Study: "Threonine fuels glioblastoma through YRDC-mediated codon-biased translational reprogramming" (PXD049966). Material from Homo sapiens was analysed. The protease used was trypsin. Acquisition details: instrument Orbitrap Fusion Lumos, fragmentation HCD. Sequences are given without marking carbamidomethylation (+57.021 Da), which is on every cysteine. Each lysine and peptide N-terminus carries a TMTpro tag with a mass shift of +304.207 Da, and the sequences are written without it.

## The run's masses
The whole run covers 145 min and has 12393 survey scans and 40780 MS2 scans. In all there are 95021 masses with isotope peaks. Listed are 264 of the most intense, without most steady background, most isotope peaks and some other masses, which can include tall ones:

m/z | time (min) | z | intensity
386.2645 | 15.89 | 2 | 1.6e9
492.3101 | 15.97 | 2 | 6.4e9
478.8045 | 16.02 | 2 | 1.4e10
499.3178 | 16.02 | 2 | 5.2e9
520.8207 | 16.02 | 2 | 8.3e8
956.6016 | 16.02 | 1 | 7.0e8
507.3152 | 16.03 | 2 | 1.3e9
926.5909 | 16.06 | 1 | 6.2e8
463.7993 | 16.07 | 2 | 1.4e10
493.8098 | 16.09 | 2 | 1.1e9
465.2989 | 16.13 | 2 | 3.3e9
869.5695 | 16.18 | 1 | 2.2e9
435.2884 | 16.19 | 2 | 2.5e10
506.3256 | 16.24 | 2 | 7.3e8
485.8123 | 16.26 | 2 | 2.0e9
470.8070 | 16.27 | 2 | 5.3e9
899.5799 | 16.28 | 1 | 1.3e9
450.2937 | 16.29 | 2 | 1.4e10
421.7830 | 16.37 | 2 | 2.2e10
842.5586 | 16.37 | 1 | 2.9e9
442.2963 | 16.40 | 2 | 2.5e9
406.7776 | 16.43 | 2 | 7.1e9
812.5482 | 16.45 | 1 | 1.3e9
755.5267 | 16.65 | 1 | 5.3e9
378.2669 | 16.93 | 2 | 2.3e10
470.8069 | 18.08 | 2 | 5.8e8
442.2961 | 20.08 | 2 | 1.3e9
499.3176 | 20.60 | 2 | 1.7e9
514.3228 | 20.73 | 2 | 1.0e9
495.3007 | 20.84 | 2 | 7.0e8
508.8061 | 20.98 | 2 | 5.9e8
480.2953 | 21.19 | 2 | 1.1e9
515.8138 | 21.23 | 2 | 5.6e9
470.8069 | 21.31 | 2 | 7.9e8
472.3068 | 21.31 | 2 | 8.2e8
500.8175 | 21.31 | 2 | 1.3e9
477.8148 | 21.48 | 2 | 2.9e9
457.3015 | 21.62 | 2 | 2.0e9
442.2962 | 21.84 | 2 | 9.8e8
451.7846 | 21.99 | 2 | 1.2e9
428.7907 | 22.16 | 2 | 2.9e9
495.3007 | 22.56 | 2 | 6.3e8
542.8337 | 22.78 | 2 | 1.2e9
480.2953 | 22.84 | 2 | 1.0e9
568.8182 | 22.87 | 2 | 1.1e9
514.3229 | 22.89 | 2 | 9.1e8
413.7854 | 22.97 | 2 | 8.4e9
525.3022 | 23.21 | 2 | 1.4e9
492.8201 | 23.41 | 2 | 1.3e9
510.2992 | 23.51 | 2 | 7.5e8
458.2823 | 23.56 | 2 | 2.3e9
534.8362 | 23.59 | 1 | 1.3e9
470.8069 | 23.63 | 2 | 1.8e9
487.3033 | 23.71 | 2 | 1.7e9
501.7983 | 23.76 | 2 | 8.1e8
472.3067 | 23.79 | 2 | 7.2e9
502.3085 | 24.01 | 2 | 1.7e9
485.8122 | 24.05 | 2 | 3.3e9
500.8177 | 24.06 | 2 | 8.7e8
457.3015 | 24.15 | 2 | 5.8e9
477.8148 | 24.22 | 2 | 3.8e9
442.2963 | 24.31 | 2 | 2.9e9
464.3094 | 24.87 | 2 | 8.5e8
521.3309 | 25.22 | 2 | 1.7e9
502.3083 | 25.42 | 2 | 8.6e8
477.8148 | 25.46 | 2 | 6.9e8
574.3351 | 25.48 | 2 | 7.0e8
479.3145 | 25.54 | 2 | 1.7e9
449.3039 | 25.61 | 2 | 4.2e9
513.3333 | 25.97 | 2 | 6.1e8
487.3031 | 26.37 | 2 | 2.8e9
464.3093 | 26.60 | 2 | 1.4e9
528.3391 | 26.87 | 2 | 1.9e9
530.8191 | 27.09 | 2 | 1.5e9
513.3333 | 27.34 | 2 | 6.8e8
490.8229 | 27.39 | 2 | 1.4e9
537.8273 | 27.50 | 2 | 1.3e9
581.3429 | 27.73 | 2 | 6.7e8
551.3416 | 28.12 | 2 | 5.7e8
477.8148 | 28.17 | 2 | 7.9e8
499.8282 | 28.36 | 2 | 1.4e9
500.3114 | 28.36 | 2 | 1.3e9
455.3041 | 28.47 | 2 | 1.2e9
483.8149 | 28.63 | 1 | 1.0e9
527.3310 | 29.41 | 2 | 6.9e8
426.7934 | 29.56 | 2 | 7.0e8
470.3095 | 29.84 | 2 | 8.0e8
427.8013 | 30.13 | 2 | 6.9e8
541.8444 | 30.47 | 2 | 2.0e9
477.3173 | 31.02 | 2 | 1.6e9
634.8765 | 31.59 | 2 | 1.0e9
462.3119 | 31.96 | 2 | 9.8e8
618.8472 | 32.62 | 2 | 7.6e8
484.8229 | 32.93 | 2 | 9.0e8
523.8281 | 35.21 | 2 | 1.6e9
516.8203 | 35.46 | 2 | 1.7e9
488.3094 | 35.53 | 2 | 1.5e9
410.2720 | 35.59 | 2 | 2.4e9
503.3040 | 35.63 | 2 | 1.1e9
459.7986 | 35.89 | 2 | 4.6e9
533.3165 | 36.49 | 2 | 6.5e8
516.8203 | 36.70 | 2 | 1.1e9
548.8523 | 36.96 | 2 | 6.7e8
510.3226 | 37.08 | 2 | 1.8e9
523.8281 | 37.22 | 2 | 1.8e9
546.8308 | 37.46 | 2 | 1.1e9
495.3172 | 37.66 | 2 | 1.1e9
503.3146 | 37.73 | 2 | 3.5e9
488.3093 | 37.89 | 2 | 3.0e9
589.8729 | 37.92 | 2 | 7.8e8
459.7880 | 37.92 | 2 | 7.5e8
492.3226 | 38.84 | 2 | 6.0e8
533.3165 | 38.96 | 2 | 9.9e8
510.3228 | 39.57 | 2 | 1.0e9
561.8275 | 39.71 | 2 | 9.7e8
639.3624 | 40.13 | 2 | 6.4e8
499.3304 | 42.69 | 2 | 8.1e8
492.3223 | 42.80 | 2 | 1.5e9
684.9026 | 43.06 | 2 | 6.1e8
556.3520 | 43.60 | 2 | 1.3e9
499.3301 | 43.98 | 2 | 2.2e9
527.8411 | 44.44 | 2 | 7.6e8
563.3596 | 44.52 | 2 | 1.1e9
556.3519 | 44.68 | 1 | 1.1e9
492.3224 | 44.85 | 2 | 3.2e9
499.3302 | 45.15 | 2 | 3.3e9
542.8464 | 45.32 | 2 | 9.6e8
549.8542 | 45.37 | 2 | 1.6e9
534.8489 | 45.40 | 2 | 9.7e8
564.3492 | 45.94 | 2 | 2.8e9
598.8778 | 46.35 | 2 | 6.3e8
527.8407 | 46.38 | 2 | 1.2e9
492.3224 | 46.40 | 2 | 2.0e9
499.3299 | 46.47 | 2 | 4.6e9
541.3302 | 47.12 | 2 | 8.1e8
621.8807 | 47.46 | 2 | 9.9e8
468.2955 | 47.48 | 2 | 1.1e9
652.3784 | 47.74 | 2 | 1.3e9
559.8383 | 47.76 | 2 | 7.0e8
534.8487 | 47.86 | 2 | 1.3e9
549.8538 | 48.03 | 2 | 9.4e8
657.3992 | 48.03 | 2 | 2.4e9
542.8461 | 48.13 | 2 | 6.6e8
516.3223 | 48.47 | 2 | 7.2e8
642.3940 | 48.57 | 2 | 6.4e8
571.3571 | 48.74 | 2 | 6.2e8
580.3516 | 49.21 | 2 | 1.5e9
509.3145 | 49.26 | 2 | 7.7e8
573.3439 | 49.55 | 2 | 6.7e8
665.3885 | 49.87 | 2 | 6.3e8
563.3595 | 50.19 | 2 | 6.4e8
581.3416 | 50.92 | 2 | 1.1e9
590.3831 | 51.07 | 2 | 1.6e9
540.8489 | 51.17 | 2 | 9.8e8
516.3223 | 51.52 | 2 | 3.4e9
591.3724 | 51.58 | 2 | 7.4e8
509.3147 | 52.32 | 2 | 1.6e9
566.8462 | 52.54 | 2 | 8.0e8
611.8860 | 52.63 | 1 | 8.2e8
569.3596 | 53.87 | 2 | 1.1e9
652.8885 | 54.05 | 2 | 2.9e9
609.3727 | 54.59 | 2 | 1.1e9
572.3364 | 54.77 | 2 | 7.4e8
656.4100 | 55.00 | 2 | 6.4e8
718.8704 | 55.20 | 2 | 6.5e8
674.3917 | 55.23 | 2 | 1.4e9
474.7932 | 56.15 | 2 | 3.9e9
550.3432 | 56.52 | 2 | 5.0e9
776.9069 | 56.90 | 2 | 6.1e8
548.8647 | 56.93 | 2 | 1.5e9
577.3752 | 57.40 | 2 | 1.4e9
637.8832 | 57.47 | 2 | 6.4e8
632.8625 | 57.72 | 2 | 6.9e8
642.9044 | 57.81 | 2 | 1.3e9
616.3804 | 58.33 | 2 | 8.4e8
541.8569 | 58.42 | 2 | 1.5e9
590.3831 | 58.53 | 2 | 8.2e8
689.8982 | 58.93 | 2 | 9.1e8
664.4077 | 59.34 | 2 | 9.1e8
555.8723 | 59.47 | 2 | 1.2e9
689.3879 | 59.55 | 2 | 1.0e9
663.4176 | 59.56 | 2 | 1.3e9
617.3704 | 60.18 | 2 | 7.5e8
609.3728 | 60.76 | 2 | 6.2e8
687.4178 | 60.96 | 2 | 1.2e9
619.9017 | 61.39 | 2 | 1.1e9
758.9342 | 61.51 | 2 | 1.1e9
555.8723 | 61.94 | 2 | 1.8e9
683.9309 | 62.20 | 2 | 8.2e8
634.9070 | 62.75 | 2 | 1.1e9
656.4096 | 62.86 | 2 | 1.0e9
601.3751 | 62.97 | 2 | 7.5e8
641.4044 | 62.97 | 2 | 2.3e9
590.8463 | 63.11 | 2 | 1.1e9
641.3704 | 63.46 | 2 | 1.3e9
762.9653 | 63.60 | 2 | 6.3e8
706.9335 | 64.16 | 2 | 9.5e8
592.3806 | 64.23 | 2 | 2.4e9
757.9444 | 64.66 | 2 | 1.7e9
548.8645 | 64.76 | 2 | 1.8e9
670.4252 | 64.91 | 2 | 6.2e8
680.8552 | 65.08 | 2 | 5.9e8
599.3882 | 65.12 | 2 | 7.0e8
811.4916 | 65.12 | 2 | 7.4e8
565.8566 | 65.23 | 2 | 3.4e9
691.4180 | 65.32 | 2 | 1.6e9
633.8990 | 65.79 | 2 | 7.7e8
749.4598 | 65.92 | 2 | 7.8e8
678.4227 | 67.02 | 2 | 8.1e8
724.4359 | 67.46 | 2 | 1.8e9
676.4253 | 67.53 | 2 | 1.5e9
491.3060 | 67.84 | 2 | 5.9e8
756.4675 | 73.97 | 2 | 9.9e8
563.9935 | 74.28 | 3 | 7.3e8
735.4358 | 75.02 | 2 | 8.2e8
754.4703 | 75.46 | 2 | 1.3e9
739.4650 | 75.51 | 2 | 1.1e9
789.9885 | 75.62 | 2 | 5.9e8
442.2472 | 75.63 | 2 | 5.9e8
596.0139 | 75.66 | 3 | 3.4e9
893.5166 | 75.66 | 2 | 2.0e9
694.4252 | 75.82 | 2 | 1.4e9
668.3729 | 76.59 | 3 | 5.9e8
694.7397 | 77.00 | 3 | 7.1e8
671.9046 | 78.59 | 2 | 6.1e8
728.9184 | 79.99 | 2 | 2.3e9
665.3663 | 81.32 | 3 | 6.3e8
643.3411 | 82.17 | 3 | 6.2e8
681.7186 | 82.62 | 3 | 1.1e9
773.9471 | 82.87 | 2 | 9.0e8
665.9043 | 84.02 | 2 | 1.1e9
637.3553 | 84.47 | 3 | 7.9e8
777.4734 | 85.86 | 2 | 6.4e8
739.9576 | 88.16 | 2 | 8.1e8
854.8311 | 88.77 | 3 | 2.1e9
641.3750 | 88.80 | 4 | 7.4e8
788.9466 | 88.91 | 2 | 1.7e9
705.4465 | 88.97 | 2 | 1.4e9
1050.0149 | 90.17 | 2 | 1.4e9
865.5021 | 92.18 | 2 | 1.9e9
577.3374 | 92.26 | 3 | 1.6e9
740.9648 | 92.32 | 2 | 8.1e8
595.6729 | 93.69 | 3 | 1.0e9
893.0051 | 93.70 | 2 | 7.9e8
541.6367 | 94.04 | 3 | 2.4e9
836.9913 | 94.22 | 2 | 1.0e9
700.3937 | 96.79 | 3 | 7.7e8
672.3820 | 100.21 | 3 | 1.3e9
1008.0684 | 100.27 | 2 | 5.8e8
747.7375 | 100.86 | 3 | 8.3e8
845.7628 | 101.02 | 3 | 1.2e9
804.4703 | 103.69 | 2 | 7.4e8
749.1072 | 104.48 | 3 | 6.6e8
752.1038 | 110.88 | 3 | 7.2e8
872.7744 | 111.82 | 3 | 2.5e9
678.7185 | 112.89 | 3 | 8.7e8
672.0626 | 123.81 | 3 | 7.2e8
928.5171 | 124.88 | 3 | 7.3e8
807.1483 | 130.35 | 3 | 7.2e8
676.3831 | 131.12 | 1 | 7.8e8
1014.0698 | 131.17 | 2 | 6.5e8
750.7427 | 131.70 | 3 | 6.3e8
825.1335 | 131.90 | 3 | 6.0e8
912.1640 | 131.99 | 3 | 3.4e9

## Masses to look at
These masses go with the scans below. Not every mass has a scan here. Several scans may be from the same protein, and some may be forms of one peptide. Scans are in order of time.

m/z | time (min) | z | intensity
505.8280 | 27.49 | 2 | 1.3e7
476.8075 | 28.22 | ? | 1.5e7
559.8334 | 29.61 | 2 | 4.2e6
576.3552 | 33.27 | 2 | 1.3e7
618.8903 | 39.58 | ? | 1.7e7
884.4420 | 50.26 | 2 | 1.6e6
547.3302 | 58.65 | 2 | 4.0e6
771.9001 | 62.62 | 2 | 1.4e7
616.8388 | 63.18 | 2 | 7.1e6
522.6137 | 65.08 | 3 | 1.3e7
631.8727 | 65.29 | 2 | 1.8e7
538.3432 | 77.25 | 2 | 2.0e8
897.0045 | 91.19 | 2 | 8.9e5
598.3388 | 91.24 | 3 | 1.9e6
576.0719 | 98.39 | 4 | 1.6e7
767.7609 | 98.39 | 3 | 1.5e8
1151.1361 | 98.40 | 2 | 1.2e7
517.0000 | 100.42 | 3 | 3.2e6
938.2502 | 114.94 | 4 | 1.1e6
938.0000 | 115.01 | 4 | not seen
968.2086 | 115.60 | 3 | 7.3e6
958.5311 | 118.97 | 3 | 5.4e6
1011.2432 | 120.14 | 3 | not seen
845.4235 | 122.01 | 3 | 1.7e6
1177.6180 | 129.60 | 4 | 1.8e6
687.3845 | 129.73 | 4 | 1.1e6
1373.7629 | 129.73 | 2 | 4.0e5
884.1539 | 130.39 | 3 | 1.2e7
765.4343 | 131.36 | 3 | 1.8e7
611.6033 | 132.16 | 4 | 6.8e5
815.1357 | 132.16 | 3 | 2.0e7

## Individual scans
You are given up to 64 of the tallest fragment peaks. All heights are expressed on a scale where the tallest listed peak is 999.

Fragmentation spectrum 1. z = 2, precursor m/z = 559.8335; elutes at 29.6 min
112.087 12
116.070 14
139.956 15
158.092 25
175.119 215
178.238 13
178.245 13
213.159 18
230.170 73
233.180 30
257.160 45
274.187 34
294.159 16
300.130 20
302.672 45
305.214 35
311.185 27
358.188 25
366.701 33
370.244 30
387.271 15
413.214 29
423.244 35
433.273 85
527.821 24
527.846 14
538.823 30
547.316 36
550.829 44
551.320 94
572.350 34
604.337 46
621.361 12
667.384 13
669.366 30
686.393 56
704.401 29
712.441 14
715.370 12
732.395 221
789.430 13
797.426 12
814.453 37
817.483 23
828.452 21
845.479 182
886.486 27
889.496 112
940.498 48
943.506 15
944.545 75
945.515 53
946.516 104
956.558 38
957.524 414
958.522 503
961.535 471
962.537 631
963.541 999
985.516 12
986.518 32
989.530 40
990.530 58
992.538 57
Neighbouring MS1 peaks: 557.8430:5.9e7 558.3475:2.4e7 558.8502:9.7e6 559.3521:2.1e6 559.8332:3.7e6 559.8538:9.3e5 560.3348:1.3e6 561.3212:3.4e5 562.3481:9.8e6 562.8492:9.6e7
Fragment annotation: 175.119 y1 +R, 274.187 y2 +V, 387.271 y3 +L, 572.350 y5 +GQ, 686.393 y6 +N, 433.273 b1 +Q, 547.316 b2 +N, 604.337 b3 +G, 732.395 b4 +Q, 845.479 b5 +L, 944.545 b6 +V, 158.092 y1-NH3, 257.160 y2-NH3, 370.244 y3-NH3, 669.366 y6-NH3, 715.370 b4-NH3, 828.452 b5-NH3, 704.401 a4, 817.483 a5, 550.829 prec-H2O(2+), 551.320 prec-NH3(2+), 300.130 int. NGQ, 413.214 int. NGQL, 112.087 imm R-NH3, 305.214 whole tag
Top hit: QNGQLVR [0.99]

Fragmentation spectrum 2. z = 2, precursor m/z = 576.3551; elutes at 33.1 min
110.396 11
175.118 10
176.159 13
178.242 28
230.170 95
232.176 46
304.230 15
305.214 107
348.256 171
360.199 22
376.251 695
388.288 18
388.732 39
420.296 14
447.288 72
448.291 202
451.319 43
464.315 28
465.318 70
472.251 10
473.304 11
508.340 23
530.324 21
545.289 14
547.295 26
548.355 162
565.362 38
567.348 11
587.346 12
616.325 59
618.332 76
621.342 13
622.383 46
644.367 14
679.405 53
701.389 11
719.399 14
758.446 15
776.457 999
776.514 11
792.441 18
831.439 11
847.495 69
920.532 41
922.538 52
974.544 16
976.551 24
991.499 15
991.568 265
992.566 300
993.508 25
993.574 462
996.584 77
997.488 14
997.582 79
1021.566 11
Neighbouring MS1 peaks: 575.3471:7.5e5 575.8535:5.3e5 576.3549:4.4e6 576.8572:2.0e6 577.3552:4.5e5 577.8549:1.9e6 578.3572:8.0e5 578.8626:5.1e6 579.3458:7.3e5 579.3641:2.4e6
Fragment annotation: 451.319 y1 +K, 508.340 y2 +G, 565.362 y3 +G, 622.383 y4 +G, 679.405 y5 +G, 776.457 y6 +P, 388.732 y6(2+), 376.251 b1 +A, 473.304 b2 +P, 530.324 b3 +G, 587.346 b4 +G, 644.367 b5 +G, 701.389 b6 +G, 348.256 a1, 567.348 prec-H2O(2+), 305.214 whole tag
Top hit: APGGGGK [0.99]

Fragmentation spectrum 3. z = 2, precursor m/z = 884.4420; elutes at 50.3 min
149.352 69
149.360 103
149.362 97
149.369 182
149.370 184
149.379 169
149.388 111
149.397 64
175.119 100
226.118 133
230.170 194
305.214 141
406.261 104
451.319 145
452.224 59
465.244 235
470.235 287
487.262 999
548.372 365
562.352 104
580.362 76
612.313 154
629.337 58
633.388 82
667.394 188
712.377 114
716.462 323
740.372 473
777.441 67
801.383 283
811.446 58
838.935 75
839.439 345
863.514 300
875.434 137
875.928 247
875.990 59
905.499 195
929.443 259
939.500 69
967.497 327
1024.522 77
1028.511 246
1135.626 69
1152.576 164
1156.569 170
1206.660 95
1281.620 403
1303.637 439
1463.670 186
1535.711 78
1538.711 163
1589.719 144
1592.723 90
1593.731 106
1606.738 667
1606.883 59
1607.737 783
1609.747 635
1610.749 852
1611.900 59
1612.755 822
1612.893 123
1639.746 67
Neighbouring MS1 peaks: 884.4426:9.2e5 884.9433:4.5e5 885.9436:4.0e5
Fragment annotation: 175.119 y1 +R, 487.262 y4 +PQS, 801.383 y7 +GQE, 929.443 y8 +Q, 1028.511 y9 +V, 1156.569 y10 +Q, 1303.637 y11 +F, 465.244 b1 +C, 612.313 b2 +F, 740.372 b3 +Q, 839.439 b4 +V, 967.497 b5 +Q, 1024.522 b6 +G, 1152.576 b7 +Q, 1281.620 b8 +E, 470.235 y4-NH3, 712.377 a3, 811.446 a4, 939.500 a5, 875.434 prec-H2O(2+), 875.928 prec-NH3(2+), 305.214 whole tag
Top hit: CFQVQGQEPQSR [0.99]

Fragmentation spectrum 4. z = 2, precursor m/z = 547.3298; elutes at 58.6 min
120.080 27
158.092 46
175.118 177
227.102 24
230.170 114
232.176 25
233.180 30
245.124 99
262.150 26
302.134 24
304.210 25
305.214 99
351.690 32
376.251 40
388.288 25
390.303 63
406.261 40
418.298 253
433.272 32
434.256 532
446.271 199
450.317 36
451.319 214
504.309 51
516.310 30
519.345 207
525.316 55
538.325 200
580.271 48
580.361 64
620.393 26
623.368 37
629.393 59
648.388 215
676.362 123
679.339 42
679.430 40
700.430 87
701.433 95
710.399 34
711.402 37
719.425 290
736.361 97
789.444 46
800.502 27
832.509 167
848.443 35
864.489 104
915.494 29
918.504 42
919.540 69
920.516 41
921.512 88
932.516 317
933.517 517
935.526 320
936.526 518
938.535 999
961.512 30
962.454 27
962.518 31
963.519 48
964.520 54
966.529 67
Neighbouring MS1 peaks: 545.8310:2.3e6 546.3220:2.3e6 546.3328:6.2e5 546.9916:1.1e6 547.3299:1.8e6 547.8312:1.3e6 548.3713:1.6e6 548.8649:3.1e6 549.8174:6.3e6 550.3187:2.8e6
Fragment annotation: 175.118 y1 +R, 262.150 y2 +S, 446.271 y4 +AL, 676.362 y6 +TE, 418.298 b1 +I, 519.345 b2 +T, 648.388 b3 +E, 719.425 b4 +A, 832.509 b5 +L, 919.540 b6 +S, 158.092 y1-NH3, 245.124 y2-NH3, 390.303 a1, 620.393 a3, 538.325 prec-H2O(2+), 302.134 int. TEA, 305.214 whole tag
Top hit: ITEALSR [0.99]

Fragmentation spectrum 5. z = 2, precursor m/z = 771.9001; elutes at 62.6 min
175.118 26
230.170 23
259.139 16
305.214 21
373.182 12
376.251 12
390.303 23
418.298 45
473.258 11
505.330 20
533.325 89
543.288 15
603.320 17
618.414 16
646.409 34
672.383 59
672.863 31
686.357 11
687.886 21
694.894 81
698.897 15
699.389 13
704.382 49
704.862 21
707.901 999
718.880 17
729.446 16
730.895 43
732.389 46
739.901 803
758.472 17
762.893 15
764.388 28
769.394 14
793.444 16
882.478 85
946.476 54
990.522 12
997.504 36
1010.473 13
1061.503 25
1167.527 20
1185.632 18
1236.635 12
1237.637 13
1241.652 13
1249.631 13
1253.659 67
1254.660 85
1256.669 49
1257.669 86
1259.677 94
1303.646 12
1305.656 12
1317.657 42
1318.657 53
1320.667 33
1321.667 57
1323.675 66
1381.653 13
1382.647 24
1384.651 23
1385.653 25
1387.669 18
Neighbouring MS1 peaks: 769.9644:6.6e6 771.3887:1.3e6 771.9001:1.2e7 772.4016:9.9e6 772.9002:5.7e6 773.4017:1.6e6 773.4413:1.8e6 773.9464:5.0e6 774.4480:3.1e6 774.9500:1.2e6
Fragment annotation: 175.118 y1 +R, 603.320 y5, 1010.473 y8 +LM(+15.99)M(+15.99), 418.298 b1 +L, 533.325 b2 +D, 646.409 b3 +L, 793.444 b4 +M(+15.99), 259.139 y2-NH3, 373.182 y3-NH3, 686.357 y6-CH4SO, 946.476 y8-CH4SO, 1061.503 y9-CH4SO, 729.446 b4-CH4SO, 990.522 b6-CH4SO, 1249.631 b8-H2O, 390.303 a1, 505.330 a2, 618.414 a3, 739.901 prec-CH4SO(2+), 762.893 prec-H2O(2+), 305.214 whole tag
Top hit: LDLM(+15.99)M(+15.99)NVNTR [0.90]

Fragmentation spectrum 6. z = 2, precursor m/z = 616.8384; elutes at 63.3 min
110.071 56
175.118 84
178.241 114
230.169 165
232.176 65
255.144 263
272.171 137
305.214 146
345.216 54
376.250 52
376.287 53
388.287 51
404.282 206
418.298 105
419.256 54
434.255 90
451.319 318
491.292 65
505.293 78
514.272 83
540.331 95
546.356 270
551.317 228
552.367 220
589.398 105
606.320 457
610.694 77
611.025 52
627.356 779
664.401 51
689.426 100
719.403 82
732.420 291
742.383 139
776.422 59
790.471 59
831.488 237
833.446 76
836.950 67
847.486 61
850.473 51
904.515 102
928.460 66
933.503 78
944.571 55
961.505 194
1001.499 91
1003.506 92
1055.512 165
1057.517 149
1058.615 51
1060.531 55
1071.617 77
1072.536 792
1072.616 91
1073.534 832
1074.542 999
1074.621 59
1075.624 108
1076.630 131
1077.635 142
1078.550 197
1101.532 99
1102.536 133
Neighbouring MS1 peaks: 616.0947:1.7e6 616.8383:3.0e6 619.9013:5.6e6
Fragment annotation: 175.118 y1 +R, 272.171 y2 +P, 514.272 y5 +GGQ, 627.356 y6 +I, 742.383 y7 +D, 491.292 b1 +W, 606.320 b2 +D, 719.403 b3 +I, 776.422 b4 +G, 833.446 b5 +G, 961.505 b6 +Q, 255.144 y2-NH3, 933.503 a6, 305.214 whole tag
Top hit: WDIGGQPR [0.99]

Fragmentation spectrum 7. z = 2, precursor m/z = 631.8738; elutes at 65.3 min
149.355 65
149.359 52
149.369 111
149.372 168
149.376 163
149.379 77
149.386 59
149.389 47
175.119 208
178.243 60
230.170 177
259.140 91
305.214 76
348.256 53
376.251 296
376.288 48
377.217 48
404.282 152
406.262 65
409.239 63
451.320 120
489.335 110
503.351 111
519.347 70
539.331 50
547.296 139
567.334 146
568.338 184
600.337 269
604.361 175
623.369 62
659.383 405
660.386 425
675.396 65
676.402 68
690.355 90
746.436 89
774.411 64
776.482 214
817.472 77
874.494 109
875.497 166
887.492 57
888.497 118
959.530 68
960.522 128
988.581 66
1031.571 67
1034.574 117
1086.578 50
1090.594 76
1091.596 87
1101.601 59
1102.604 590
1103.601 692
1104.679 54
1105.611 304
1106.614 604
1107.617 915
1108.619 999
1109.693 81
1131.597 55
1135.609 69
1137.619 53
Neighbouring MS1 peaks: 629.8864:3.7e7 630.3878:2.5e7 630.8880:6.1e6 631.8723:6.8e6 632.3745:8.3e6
Fragment annotation: 175.119 y1 +R, 659.383 y7, 774.411 y8 +D, 887.492 y9 +L, 376.251 b1 +A, 489.335 b2 +L, 604.361 b3 +D, 675.396 b4 +A, 746.436 b5 +A, 817.472 b6 +A, 874.494 b7 +G, 259.140 y2-NH3, 348.256 a1, 305.214 whole tag
Top hit: ALDAAAGITR [0.99]

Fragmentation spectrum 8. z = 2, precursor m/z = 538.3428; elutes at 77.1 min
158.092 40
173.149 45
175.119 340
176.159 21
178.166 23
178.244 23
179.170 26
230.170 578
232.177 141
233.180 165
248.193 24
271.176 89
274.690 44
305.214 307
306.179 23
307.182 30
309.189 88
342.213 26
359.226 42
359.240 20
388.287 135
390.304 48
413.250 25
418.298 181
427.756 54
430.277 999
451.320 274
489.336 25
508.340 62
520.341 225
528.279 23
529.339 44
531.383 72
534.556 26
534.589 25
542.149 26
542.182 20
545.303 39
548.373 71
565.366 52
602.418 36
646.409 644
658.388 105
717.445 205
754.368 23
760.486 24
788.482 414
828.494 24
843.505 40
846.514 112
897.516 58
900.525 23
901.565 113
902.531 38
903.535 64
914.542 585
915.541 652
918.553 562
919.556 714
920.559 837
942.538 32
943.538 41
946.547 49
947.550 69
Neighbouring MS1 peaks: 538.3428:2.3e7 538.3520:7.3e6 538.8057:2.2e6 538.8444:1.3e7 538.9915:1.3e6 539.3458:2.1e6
Fragment annotation: 175.119 y1 +R, 359.240 y3 +AL, 430.277 y4 +A, 545.303 y5 +D, 658.388 y6 +I, 418.298 b1 +I, 531.383 b2 +I, 646.409 b3 +D, 717.445 b4 +A, 788.482 b5 +A, 901.565 b6 +L, 158.092 y1-NH3, 271.176 y2-NH3, 342.213 y3-NH3, 413.250 y4-NH3, 528.279 y5-NH3, 390.304 a1, 760.486 a5, 529.339 prec-H2O(2+), 305.214 whole tag
Top hit: IIDAALR [0.99]

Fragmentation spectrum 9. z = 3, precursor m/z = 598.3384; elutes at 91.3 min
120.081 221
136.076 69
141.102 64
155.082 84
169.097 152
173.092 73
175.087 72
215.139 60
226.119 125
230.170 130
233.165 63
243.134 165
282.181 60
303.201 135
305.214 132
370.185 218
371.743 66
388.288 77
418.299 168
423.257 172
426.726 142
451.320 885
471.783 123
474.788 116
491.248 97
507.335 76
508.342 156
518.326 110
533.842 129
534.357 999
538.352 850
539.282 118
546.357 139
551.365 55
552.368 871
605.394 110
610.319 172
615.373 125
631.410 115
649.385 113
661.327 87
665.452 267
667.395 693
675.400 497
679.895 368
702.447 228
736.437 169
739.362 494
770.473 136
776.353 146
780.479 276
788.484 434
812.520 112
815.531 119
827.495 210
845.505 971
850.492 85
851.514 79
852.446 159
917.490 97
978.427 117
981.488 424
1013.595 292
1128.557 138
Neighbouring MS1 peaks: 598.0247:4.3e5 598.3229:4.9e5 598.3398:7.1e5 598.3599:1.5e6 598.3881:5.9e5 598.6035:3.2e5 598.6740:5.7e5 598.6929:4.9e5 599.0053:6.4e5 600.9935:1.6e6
Fragment annotation: 451.320 y1 +K, 552.368 y2 +T, 665.452 y3 +I, 812.520 y4 +F, 539.282 b2 +SM(+15.99), 610.319 b3 +A, 739.362 b4 +E, 852.446 b5 +L, 981.488 b6 +E, 1128.557 b7 +F, 534.357 y2-H2O, 917.490 b6-CH4SO, 491.248 int. EFIT, 120.081 imm F, 305.214 whole tag
Top hit: SM(+15.99)AELEFITK [0.99]

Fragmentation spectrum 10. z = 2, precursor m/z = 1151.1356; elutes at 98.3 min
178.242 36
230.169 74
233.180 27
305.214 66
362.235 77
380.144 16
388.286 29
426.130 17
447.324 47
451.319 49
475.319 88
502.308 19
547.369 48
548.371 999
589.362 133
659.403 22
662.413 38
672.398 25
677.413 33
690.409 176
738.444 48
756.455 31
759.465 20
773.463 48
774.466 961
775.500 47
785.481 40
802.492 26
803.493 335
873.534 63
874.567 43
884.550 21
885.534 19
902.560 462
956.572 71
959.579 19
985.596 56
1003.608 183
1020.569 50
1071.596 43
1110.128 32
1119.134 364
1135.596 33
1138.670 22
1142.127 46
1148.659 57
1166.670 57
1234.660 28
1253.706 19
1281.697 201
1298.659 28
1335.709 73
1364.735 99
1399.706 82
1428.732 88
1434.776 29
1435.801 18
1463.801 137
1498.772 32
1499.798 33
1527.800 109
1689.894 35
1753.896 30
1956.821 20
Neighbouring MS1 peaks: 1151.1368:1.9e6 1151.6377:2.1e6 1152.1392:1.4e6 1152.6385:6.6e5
Fragment annotation: 451.319 y1 +K, 548.371 y2 +P, 677.413 y3 +E, 774.466 y4 +P, 873.534 y5 +V, 1020.569 y6 +M(+15.99), 1135.596 y7 +D, 1298.659 y8 +Y, 1399.706 y9 +T, 1498.772 y10 +V, 362.235 b1 +G, 475.319 b2 +I, 589.362 b3 +N, 690.409 b4 +T, 803.493 b5 +L, 902.560 b6 +V, 1003.608 b7 +T, 1166.670 b8 +Y, 1281.697 b9 +D, 1428.732 b10 +M(+15.99), 1527.800 b11 +V, 1753.896 b13 +PE, 659.403 y3-H2O, 756.455 y4-H2O, 956.572 y6-CH4SO, 1071.596 y7-CH4SO, 1234.660 y8-CH4SO, 1335.709 y9-CH4SO, 1434.776 y10-CH4SO, 672.398 b4-H2O, 785.481 b5-H2O, 884.550 b6-H2O, 885.534 b6-NH3, 985.596 b7-H2O, 1148.659 b8-H2O, 1364.735 b10-CH4SO, 1463.801 b11-CH4SO, 1689.894 b13-CH4SO, 447.324 a2, 662.413 a4, 775.500 a5, 874.567 a6, 1138.670 a8, 1253.706 a9, 1499.798 a11, 1119.134 prec-CH4SO(2+), 1142.127 prec-H2O(2+), 380.144 int. TYD, 426.130 int. YDM(+15.99), 305.214 whole tag
Top hit: GINTLVTYDM(+15.99)VPEPK [0.99]

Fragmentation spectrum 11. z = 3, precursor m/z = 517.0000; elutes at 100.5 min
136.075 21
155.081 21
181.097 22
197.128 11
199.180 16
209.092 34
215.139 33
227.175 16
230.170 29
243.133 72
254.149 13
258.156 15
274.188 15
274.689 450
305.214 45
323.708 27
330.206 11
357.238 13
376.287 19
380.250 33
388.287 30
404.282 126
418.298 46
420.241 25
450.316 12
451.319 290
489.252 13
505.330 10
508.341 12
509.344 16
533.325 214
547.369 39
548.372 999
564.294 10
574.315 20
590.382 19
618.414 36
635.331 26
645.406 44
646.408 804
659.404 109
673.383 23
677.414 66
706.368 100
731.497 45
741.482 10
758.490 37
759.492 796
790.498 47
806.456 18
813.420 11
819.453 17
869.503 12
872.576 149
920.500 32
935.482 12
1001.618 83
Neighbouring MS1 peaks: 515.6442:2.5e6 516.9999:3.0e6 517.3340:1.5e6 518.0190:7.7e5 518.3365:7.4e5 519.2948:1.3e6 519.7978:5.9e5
Fragment annotation: 451.319 y1 +K, 548.372 y2 +P, 274.689 y2(2+), 677.414 y3 +E, 790.498 y4 +L, 404.282 b1 +V, 533.325 b2 +E, 646.408 b3 +L, 759.492 b4 +I, 872.576 b5 +L, 1001.618 b6 +E, 659.404 y3-H2O, 330.206 y3-H2O(2+), 741.482 b4-H2O, 376.287 a1, 505.330 a2, 618.414 a3, 731.497 a4, 199.180 int. LI-CO, 215.139 int. EL-CO, 227.175 int. LI, 243.133 int. EL, 305.214 whole tag
Top hit: VELILEPK [0.99]

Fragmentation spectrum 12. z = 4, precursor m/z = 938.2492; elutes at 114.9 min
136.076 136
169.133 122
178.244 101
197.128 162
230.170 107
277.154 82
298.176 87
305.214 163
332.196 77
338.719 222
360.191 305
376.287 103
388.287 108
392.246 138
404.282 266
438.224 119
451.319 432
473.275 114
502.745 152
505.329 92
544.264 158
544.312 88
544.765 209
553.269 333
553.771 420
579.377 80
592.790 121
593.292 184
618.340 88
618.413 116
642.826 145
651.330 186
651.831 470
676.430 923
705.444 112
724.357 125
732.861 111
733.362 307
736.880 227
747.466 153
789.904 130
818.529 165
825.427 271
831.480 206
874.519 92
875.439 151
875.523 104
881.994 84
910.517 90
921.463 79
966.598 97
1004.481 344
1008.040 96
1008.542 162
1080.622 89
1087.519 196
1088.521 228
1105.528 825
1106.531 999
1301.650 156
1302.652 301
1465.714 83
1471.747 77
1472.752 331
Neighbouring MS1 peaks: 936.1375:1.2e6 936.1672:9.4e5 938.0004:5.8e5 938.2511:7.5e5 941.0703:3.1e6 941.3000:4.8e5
Fragment annotation: 451.319 y1 +K, 579.377 y2 +Q, 676.430 y3 +P, 338.719 y3(2+), 747.466 y4 +A, 875.523 y5 +Q, 505.329 b2 +TV, 618.413 b3 +L, 705.444 b4 +S, 818.529 b5 +L, 1080.622 b7 +FD, 1008.040 b12(2+), 305.214 whole tag, 1008.542 b12(2+) iso1
Top hit: TVLSLFDEEEDKM(+15.99)EDQNIIQAPQK at M+1 [0.85]

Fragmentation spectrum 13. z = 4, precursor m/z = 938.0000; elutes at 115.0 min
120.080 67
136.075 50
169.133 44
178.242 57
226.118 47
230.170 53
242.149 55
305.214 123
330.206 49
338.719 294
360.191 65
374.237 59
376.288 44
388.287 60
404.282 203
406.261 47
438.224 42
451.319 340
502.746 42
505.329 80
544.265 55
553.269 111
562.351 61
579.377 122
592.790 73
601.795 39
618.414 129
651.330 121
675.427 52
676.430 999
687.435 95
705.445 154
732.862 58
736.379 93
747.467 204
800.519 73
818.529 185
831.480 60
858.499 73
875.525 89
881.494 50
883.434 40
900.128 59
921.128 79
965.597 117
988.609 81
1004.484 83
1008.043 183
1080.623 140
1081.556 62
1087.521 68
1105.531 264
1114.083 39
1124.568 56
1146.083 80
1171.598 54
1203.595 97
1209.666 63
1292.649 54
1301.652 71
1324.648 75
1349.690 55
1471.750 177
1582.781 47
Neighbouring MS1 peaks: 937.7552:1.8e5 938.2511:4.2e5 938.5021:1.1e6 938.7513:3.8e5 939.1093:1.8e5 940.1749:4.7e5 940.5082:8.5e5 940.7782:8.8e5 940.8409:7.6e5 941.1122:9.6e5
Fragment annotation: 451.319 y1 +K, 579.377 y2 +Q, 676.430 y3 +P, 338.719 y3(2+), 747.467 y4 +A, 374.237 y4(2+), 875.525 y5 +Q, 988.609 y6 +I, 406.261 b1 +T, 505.329 b2 +V, 618.414 b3 +L, 705.445 b4 +S, 818.529 b5 +L, 965.597 b6 +F, 1080.623 b7 +D, 1209.666 b8 +E, 1582.781 b11 +EED, 1008.043 b12(2+) +K, 1081.556 b13(2+) +M(+15.99), 1146.083 b14(2+) +E, 1203.595 b15(2+) +D, 1324.648 b17(2+) +QN, 562.351 y2-NH3, 330.206 y3-NH3(2+), 858.499 y5-NH3, 687.435 b4-H2O, 800.519 b5-H2O, 226.118 int. PQ, 242.149 int. IQ, 120.080 imm F, 305.214 whole tag
Top hit: TVLSLFDEEEDKM(+15.99)EDQNIIQAPQK [0.99]

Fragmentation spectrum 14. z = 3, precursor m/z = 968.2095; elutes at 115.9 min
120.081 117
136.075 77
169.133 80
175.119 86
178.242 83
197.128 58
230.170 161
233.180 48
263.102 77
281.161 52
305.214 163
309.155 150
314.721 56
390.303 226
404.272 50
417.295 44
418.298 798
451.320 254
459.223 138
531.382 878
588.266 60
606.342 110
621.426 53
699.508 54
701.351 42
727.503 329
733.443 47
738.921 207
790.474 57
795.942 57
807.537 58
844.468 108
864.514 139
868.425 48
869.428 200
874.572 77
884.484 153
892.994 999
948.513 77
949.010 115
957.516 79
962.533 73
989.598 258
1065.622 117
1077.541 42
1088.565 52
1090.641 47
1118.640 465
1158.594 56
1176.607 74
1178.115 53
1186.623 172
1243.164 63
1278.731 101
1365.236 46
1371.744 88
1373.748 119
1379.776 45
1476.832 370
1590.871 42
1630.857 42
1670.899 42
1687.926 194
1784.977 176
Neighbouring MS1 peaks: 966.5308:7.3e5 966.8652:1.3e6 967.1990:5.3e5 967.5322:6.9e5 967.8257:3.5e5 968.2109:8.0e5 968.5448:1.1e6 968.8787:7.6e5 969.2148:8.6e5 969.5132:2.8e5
Fragment annotation: 175.119 y1 +R, 807.537 y4 +SLK, 404.272 y4(2+), 1065.622 y6 +EE, 1278.731 y8 +NV, 1379.776 y9 +T, 1476.832 y10 +P, 738.921 y10(2+), 1590.871 y11 +N, 795.942 y11(2+), 1687.926 y12 +P, 844.468 y12(2+), 1784.977 y13 +P, 892.994 y13(2+), 957.516 y14(2+) +E, 1088.565 y16(2+) +FD, 1186.623 y18(2+) +PV, 1243.164 y19(2+) +L, 418.298 b1 +I, 531.382 b2 +L, 727.503 b4 +PV, 874.572 b5 +F, 989.598 b6 +D, 1118.640 b7 +E, 1670.899 y12-NH3, 884.484 y13-NH3(2+), 948.513 y14-H2O(2+), 949.010 y14-NH3(2+), 1178.115 y18-NH3(2+), 390.303 a1, 699.508 a4, 1090.641 a7, 962.533 prec-NH3(3+), 169.133 int. PV-CO, 197.128 int. PV, 263.102 int. FD, 309.155 int. PPN, 459.223 int. PVFD, 588.266 int. PVFDE, 120.081 imm F, 305.214 whole tag
Top hit: ILPVFDEPPNPTNVEESLKR [0.99]
Probable second peptide in the scan: TAEPAESSVPPVTSIGIDNLGLK (3+), giving 451.320 y1, 606.342 b3, 621.426 y3, 1077.541 b8, 1176.607 b9

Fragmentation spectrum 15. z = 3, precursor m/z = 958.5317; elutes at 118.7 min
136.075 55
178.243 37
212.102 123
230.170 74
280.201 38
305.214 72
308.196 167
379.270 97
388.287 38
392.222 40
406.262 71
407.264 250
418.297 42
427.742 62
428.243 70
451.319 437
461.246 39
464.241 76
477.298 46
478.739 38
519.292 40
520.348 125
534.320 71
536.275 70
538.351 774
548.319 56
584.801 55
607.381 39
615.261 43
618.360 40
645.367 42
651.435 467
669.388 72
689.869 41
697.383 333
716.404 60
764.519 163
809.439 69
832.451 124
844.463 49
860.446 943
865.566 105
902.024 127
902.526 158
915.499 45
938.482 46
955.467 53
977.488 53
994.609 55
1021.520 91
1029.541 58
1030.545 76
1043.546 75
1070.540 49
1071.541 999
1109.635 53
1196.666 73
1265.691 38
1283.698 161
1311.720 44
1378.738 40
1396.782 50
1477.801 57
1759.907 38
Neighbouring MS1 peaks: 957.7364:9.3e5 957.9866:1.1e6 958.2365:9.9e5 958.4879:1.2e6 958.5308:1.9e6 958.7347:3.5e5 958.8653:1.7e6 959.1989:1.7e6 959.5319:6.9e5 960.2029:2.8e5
Fragment annotation: 451.319 y1 +K, 538.351 y2 +S, 651.435 y3 +I, 764.519 y4 +L, 865.566 y5 +T, 994.609 y6 +E, 1109.635 y7 +D, 1196.666 y8 +S, 1283.698 y9 +S, 1396.782 y10 +L, 902.024 y14(2+), 406.262 b1 +T, 477.298 b2 +A, 534.320 b3 +G, 697.383 b4 +Y, 860.446 b5 +Y, 1071.541 b7 +PN, 1378.738 b10 +PPL, 1477.801 b11 +V, 1265.691 y9-H2O, 669.388 a4, 832.451 a5, 1043.546 a7, 212.102 int. PN, 308.196 int. PPL, 407.264 int. PPLV, 519.292 int. PNPPL, 520.348 int. PPLVL, 607.381 int. PPLVLS, 618.360 int. PNPPLV, 136.075 imm Y, 305.214 whole tag, 902.526 y14(2+) iso1
Top hit: TAGYYPNPPLVLSSDETLISK [0.99]

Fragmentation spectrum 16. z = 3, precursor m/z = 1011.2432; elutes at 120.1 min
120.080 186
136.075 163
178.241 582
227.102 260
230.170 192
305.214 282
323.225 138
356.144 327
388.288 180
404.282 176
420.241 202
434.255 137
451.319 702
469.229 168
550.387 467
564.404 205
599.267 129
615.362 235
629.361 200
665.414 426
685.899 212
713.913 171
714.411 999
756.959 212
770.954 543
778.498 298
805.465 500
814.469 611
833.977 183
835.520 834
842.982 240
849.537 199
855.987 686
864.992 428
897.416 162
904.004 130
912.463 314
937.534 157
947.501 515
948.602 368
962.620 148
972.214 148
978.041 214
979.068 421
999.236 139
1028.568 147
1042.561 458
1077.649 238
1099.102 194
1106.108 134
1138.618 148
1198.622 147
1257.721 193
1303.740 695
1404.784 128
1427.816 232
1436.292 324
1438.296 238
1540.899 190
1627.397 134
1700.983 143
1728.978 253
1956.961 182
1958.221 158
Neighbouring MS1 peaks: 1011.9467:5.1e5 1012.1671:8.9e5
Fragment annotation: 550.387 y2 +KV, 665.414 y3 +D, 778.498 y4 +L, 835.520 y5 +G, 948.602 y6 +L, 1077.649 y7 +E, 1303.740 y9 +PE, 1404.784 y10 +T, 434.255 b1 +E, 1257.721 b8, 629.361 b8(2+), 685.899 b9(2+) +L, 1427.816 b10 +G, 714.411 b10(2+), 1540.899 b11 +I, 770.954 b11(2+), 814.469 b12(2+) +S, 1728.978 b13 +T, 864.992 b13(2+), 978.041 b15(2+) +PE, 1042.561 b16(2+) +E, 1099.102 b17(2+) +L, 805.465 b12-H2O(2+), 855.987 b13-H2O(2+), 1700.983 a13, 227.102 int. PE, 356.144 int. PEE, 469.229 int. PEEL, 305.214 whole tag
Top hit: ELRPTLNELGISTPEELGLDKV [0.99]

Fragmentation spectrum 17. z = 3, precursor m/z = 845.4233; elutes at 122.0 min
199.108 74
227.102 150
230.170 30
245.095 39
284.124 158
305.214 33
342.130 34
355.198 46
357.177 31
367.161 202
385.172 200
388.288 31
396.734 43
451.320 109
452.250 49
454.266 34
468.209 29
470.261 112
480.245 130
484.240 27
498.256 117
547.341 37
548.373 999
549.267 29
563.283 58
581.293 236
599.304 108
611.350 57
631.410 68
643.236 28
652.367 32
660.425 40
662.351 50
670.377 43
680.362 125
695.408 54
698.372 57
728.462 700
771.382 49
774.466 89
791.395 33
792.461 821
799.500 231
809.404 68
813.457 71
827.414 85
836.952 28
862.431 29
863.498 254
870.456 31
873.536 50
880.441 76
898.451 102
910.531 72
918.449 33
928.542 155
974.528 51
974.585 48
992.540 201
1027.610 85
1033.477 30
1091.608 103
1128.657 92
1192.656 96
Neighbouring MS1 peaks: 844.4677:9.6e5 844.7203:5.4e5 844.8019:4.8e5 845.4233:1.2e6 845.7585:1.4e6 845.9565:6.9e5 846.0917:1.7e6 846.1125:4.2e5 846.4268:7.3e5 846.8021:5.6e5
Fragment annotation: 451.320 y1 +K, 611.350 y2 +C, 771.382 y3 +C, 918.449 y4 +F, 1033.477 y5 +D, 547.341 b2 +EL, 660.425 b3 +L, 774.466 b4 +N, 873.536 b5 +V, 974.585 b6 +T, 305.214 whole tag
Top hit: ELLNVTPEDWDFCCK [0.90]

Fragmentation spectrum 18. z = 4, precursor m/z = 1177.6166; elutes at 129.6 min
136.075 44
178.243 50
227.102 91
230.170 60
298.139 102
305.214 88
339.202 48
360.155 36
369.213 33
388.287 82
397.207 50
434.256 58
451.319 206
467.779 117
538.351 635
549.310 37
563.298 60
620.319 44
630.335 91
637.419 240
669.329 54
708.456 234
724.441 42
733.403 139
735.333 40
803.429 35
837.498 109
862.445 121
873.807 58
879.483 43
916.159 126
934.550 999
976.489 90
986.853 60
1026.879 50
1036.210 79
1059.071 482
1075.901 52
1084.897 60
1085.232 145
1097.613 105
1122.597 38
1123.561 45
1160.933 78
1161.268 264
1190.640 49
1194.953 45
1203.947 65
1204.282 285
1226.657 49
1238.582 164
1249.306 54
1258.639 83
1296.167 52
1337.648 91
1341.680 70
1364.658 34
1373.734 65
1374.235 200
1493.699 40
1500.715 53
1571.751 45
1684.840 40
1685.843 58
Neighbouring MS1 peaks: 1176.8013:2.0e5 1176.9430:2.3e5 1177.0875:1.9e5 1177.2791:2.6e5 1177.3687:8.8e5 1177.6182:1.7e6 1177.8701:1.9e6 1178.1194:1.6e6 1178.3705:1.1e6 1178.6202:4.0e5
Fragment annotation: 451.319 y1 +K, 538.351 y2 +S, 637.419 y3 +V, 708.456 y4 +A, 837.498 y5 +E, 934.550 y6 +P, 467.779 y6(2+), 1097.613 y7 +Y, 549.310 y7(2+), 1226.657 y8 +E, 1341.680 y9 +D, 434.256 b1 +E, 563.298 b2 +E, 620.319 b3 +G, 733.403 b4 +I, 862.445 b5 +E, 976.489 b6 +N, 1123.561 b7 +F, 1238.582 b8 +D, 1337.648 b9 +V, 1500.715 b10 +Y, 1571.751 b11 +A, 1684.840 b12 +I, 1059.071 b13(2+) +K, 803.429 b16(3+) +PGH, 1373.734 b19(2+) +PLQ, 916.159 b19(3+), 986.853 b21(3+) +PD, 1084.897 b23(3+) +FF, 1122.597 b24(3+) +L, 1160.933 b25(3+) +D, 1203.947 b26(3+) +E, 227.102 int. PE, 298.139 int. PEA, 339.202 int. PLQ, 360.155 int. PDF, 397.207 int. PEAV, 630.335 int. PGHPLQ, 724.441 int. KPGH, 735.333 int. PDFFLD, 136.075 imm Y, 305.214 whole tag, 1085.232 b23(3+) iso1, 1161.268 b25(3+) iso1, 1204.282 b26(3+) iso1, 1374.235 b19(2+) iso1, 1685.843 b12 iso1
Top hit: EEGIENFDVYAIKPGHPLQPDFFLDEYPEAVSK at M+1 [0.85]

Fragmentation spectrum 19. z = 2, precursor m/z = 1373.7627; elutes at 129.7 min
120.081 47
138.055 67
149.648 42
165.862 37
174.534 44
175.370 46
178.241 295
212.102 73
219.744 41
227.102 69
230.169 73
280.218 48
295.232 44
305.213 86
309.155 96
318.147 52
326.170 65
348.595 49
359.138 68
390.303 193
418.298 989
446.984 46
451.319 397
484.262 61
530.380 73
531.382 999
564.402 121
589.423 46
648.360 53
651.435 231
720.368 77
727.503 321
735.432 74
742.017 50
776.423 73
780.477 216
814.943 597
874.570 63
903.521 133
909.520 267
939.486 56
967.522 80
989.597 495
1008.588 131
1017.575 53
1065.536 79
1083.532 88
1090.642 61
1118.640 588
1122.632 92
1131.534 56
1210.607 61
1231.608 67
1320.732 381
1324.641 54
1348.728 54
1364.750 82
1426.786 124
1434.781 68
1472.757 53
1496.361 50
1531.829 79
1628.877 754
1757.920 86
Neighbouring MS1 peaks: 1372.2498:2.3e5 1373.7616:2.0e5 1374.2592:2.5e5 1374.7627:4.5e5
Relative to scan 14, this peptide measures about 156.10 Da lighter. Recurring here: that scan's b1, b2, b4, b5, b6 and b7. Moved by the same mass: scan 14's y4 to 651.435 (y3 here), y6 to 909.520 (y5 here), y8 to 1122.632 (y7 here), y10 to 1320.732 (y9 here), y11 to 1434.781 (y10 here).
Fragment annotation: 451.319 y1 +K, 564.402 y2 +L, 651.435 y3 +S, 780.477 y4 +E, 909.520 y5 +E, 1008.588 y6 +V, 1122.632 y7 +N, 1320.732 y9 +PT, 1434.781 y10 +N, 1531.829 y11 +P, 1628.877 y12 +P, 814.943 y12(2+), 1757.920 y13 +E, 418.298 b1 +I, 531.382 b2 +L, 727.503 b4 +PV, 874.570 b5 +F, 989.597 b6 +D, 1118.640 b7 +E, 1426.786 b10 +PPN, 390.303 a1, 1090.642 a7, 1364.750 prec-H2O(2+), 212.102 int. PN, 227.102 int. EP, 309.155 int. PPN, 120.081 imm F, 305.213 whole tag
Top hit: ILPVFDEPPNPTNVEESLK [0.99]

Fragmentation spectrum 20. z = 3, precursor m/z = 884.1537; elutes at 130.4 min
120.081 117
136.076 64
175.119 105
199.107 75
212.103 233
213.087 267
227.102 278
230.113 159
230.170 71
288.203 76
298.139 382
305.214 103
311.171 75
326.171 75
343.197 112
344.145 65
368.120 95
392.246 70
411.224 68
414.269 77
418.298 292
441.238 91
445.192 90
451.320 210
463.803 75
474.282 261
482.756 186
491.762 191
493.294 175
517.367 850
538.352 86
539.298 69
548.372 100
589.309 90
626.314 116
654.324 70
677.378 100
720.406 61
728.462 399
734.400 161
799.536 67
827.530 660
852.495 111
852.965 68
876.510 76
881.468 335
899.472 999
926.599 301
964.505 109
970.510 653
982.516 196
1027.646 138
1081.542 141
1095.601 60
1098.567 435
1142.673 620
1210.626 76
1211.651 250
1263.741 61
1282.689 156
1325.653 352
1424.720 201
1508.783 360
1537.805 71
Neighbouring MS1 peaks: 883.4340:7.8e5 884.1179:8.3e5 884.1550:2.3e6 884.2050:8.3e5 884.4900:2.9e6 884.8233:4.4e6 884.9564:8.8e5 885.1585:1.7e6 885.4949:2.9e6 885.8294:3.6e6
Fragment annotation: 175.119 y1 +R, 288.203 y2 +L, 474.282 y3 +W, 589.309 y4 +D, 899.472 y7 +PNV, 970.510 y8 +A, 1098.567 y9 +Q, 1211.651 y10 +L, 1282.689 y11 +A, 1508.783 y13 +PE, 418.298 b1 +I, 517.367 b2 +V, 728.462 b5 +PGG, 827.530 b6 +V, 926.599 b7 +V, 1027.646 b8 +T, 1142.673 b9 +D, 881.468 y7-H2O, 441.238 y7-H2O(2+), 1081.542 y9-NH3, 799.536 a6, 199.107 int. PE-CO, 212.103 int. PN, 213.087 int. DP, 227.102 int. PE, 298.139 int. PEA, 311.171 int. PNV, 411.224 int. PEAL, 305.214 whole tag
Top hit: IVPGGVVTDPEALQAPNVDWLR [0.99]

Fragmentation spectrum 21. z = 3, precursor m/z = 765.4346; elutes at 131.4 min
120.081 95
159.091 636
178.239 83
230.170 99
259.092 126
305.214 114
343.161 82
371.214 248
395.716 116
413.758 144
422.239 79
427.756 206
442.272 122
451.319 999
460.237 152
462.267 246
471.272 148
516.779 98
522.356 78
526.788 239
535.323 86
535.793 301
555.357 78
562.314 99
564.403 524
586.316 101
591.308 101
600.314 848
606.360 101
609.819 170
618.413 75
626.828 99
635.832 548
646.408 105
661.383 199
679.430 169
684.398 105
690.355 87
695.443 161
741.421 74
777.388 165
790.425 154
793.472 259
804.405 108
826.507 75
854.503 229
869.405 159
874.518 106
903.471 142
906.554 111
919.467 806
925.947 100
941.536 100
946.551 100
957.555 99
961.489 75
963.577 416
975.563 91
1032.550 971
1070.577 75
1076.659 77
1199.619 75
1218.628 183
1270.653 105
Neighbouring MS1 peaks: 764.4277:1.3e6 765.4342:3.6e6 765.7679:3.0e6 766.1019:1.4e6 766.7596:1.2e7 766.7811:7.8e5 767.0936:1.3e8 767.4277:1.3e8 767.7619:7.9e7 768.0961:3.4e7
Fragment annotation: 451.319 y1 +K, 564.403 y2 +L, 679.430 y3 +D, 793.472 y4 +N, 906.554 y5 +L, 963.577 y6 +G, 1076.659 y7 +I, 562.314 b2 +QE, 661.383 b3 +V, 790.425 b4 +E, 919.467 b5 +E, 1032.550 b6 +L, 1218.628 b7 +W, 946.551 y6-NH3, 259.092 int. EE, 343.161 int. LND, 159.091 imm W, 305.214 whole tag
Top hit: QEVEELWIGLNDLK [0.99]

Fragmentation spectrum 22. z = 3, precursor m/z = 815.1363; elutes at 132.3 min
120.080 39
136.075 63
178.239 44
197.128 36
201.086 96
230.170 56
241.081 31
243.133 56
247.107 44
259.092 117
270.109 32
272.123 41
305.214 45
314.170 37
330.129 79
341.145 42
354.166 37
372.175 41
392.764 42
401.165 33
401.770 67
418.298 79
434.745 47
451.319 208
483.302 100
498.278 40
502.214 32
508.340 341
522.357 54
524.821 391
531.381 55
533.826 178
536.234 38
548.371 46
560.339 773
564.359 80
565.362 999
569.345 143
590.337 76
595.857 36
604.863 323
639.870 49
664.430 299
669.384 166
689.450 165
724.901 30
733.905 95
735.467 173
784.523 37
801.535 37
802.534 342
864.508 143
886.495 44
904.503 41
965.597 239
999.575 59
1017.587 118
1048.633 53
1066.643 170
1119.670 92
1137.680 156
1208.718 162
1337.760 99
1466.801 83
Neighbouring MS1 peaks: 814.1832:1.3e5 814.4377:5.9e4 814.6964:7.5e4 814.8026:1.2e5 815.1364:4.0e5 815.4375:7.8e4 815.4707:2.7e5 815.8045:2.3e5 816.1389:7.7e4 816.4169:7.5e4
Fragment annotation: 451.319 y1 +K, 508.340 y2 +G, 565.362 y3 +G, 664.430 y4 +V, 735.467 y5 +A, 864.508 y6 +E, 418.298 b1 +L, 531.381 b2 +L, 689.450 b4 +GT, 802.534 b5 +I, 965.597 b6 +Y, 1066.643 b7 +T, 1137.680 b8 +A, 1208.718 b9 +A, 1337.760 b10 +E, 1466.801 b11 +E, 784.523 b5-H2O, 1048.633 b7-H2O, 1119.670 b8-H2O, 201.086 int. AE, 241.081 int. EE-H2O, 243.133 int. EI, 259.092 int. EE, 272.123 int. AAE, 314.170 int. IEA, 330.129 int. AEE, 354.166 int. EEI-H2O, 372.175 int. EEI, 401.165 int. AAEE, 136.075 imm Y, 305.214 whole tag
Top hit: LLGTIYTAAEEIEAVGGK [0.99]

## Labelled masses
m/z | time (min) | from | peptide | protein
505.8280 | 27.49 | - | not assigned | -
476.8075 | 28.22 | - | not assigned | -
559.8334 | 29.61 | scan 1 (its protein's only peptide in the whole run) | QNGQLVR | MFF (rests on one peptide)
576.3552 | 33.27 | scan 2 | APGGGGK | LASP1
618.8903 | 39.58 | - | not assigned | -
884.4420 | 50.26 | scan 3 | CFQVQGQEPQSR | MRC2
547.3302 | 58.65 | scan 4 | ITEALSR | D2HGDH
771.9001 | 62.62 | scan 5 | LDLM(+15.99)M(+15.99)NVNTR | HSDL2
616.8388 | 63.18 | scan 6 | WDIGGQPR | ARL8A (or a close relative)
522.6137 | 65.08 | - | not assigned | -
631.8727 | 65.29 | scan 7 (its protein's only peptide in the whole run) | ALDAAAGITR | REEP6 (rests on one peptide)
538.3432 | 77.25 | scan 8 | IIDAALR | COX5A
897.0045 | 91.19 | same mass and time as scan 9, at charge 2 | SM(+15.99)AELEFITK | MRC2
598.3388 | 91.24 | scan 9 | SM(+15.99)AELEFITK | MRC2
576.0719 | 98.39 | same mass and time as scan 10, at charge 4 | GINTLVTYDM(+15.99)VPEPK | COX5A
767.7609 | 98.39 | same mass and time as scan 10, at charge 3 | GINTLVTYDM(+15.99)VPEPK | COX5A
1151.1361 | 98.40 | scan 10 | GINTLVTYDM(+15.99)VPEPK | COX5A
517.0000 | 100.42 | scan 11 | VELILEPK | WASHC2A (or a close relative)
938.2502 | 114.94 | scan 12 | TVLSLFDEEEDKM(+15.99)EDQNIIQAPQK at M+1 | WASHC2A (or a close relative)
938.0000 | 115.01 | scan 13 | TVLSLFDEEEDKM(+15.99)EDQNIIQAPQK | WASHC2A (or a close relative)
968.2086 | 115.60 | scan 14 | ILPVFDEPPNPTNVEESLKR | TMOD3
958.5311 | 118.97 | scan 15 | TAGYYPNPPLVLSSDETLISK | NT5DC1
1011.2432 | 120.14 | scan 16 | ELRPTLNELGISTPEELGLDKV | COX5A
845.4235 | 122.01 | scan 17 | ELLNVTPEDWDFCCK | NT5DC1
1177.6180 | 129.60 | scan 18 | EEGIENFDVYAIKPGHPLQPDFFLDEYPEAVSK at M+1 | HSDL2
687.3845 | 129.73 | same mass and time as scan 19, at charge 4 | ILPVFDEPPNPTNVEESLK | TMOD3
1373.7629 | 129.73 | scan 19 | ILPVFDEPPNPTNVEESLK | TMOD3
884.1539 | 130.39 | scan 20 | IVPGGVVTDPEALQAPNVDWLR | D2HGDH
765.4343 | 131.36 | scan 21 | QEVEELWIGLNDLK | MRC2
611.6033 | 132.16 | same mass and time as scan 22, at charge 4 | LLGTIYTAAEEIEAVGGK | HSDL2
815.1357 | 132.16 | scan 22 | LLGTIYTAAEEIEAVGGK | HSDL2

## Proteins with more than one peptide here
- Scans 3, 9 and 21: 3 peptides of C-type mannose receptor 2 (MRC2, Q9UBG0). These scans cover residues 422-431, 435-448 and 983-994 of its 1479 residues.
- Scans 4 and 20: 2 peptides of D-2-hydroxyglutarate dehydrogenase, mitochondrial (D2HGDH, Q8N465). These scans cover residues 73-94 and 389-395 of its 521 residues.
- Scans 5, 18 and 22: 3 peptides of Hydroxysteroid dehydrogenase-like protein 2 (HSDL2, Q6YN16). These scans cover residues 50-67, 118-127 and 251-283 of its 418 residues.
- Scans 8, 10 and 16: 3 peptides of Cytochrome c oxidase subunit 5A, mitochondrial (COX5A, P20674). These scans cover residues 73-94 and 129-150 of its 150 residues.
- Scans 11, 12 and 13: 2 peptides of WASH complex subunit 2A (WASHC2A, Q641Q2). These scans cover residues 169-176 and 799-822 of its 1341 residues. Each could also come from a close relative.
- Scans 14 and 19: 2 peptides of Tropomodulin-3 (TMOD3, Q9NYL9). These scans cover residues 173-192 of its 352 residues.
- Scans 15 and 17: 2 peptides of 5'-nucleotidase domain-containing protein 1 (NT5DC1, Q5TFE4). These scans cover residues 50-64 and 435-455 of its 455 residues.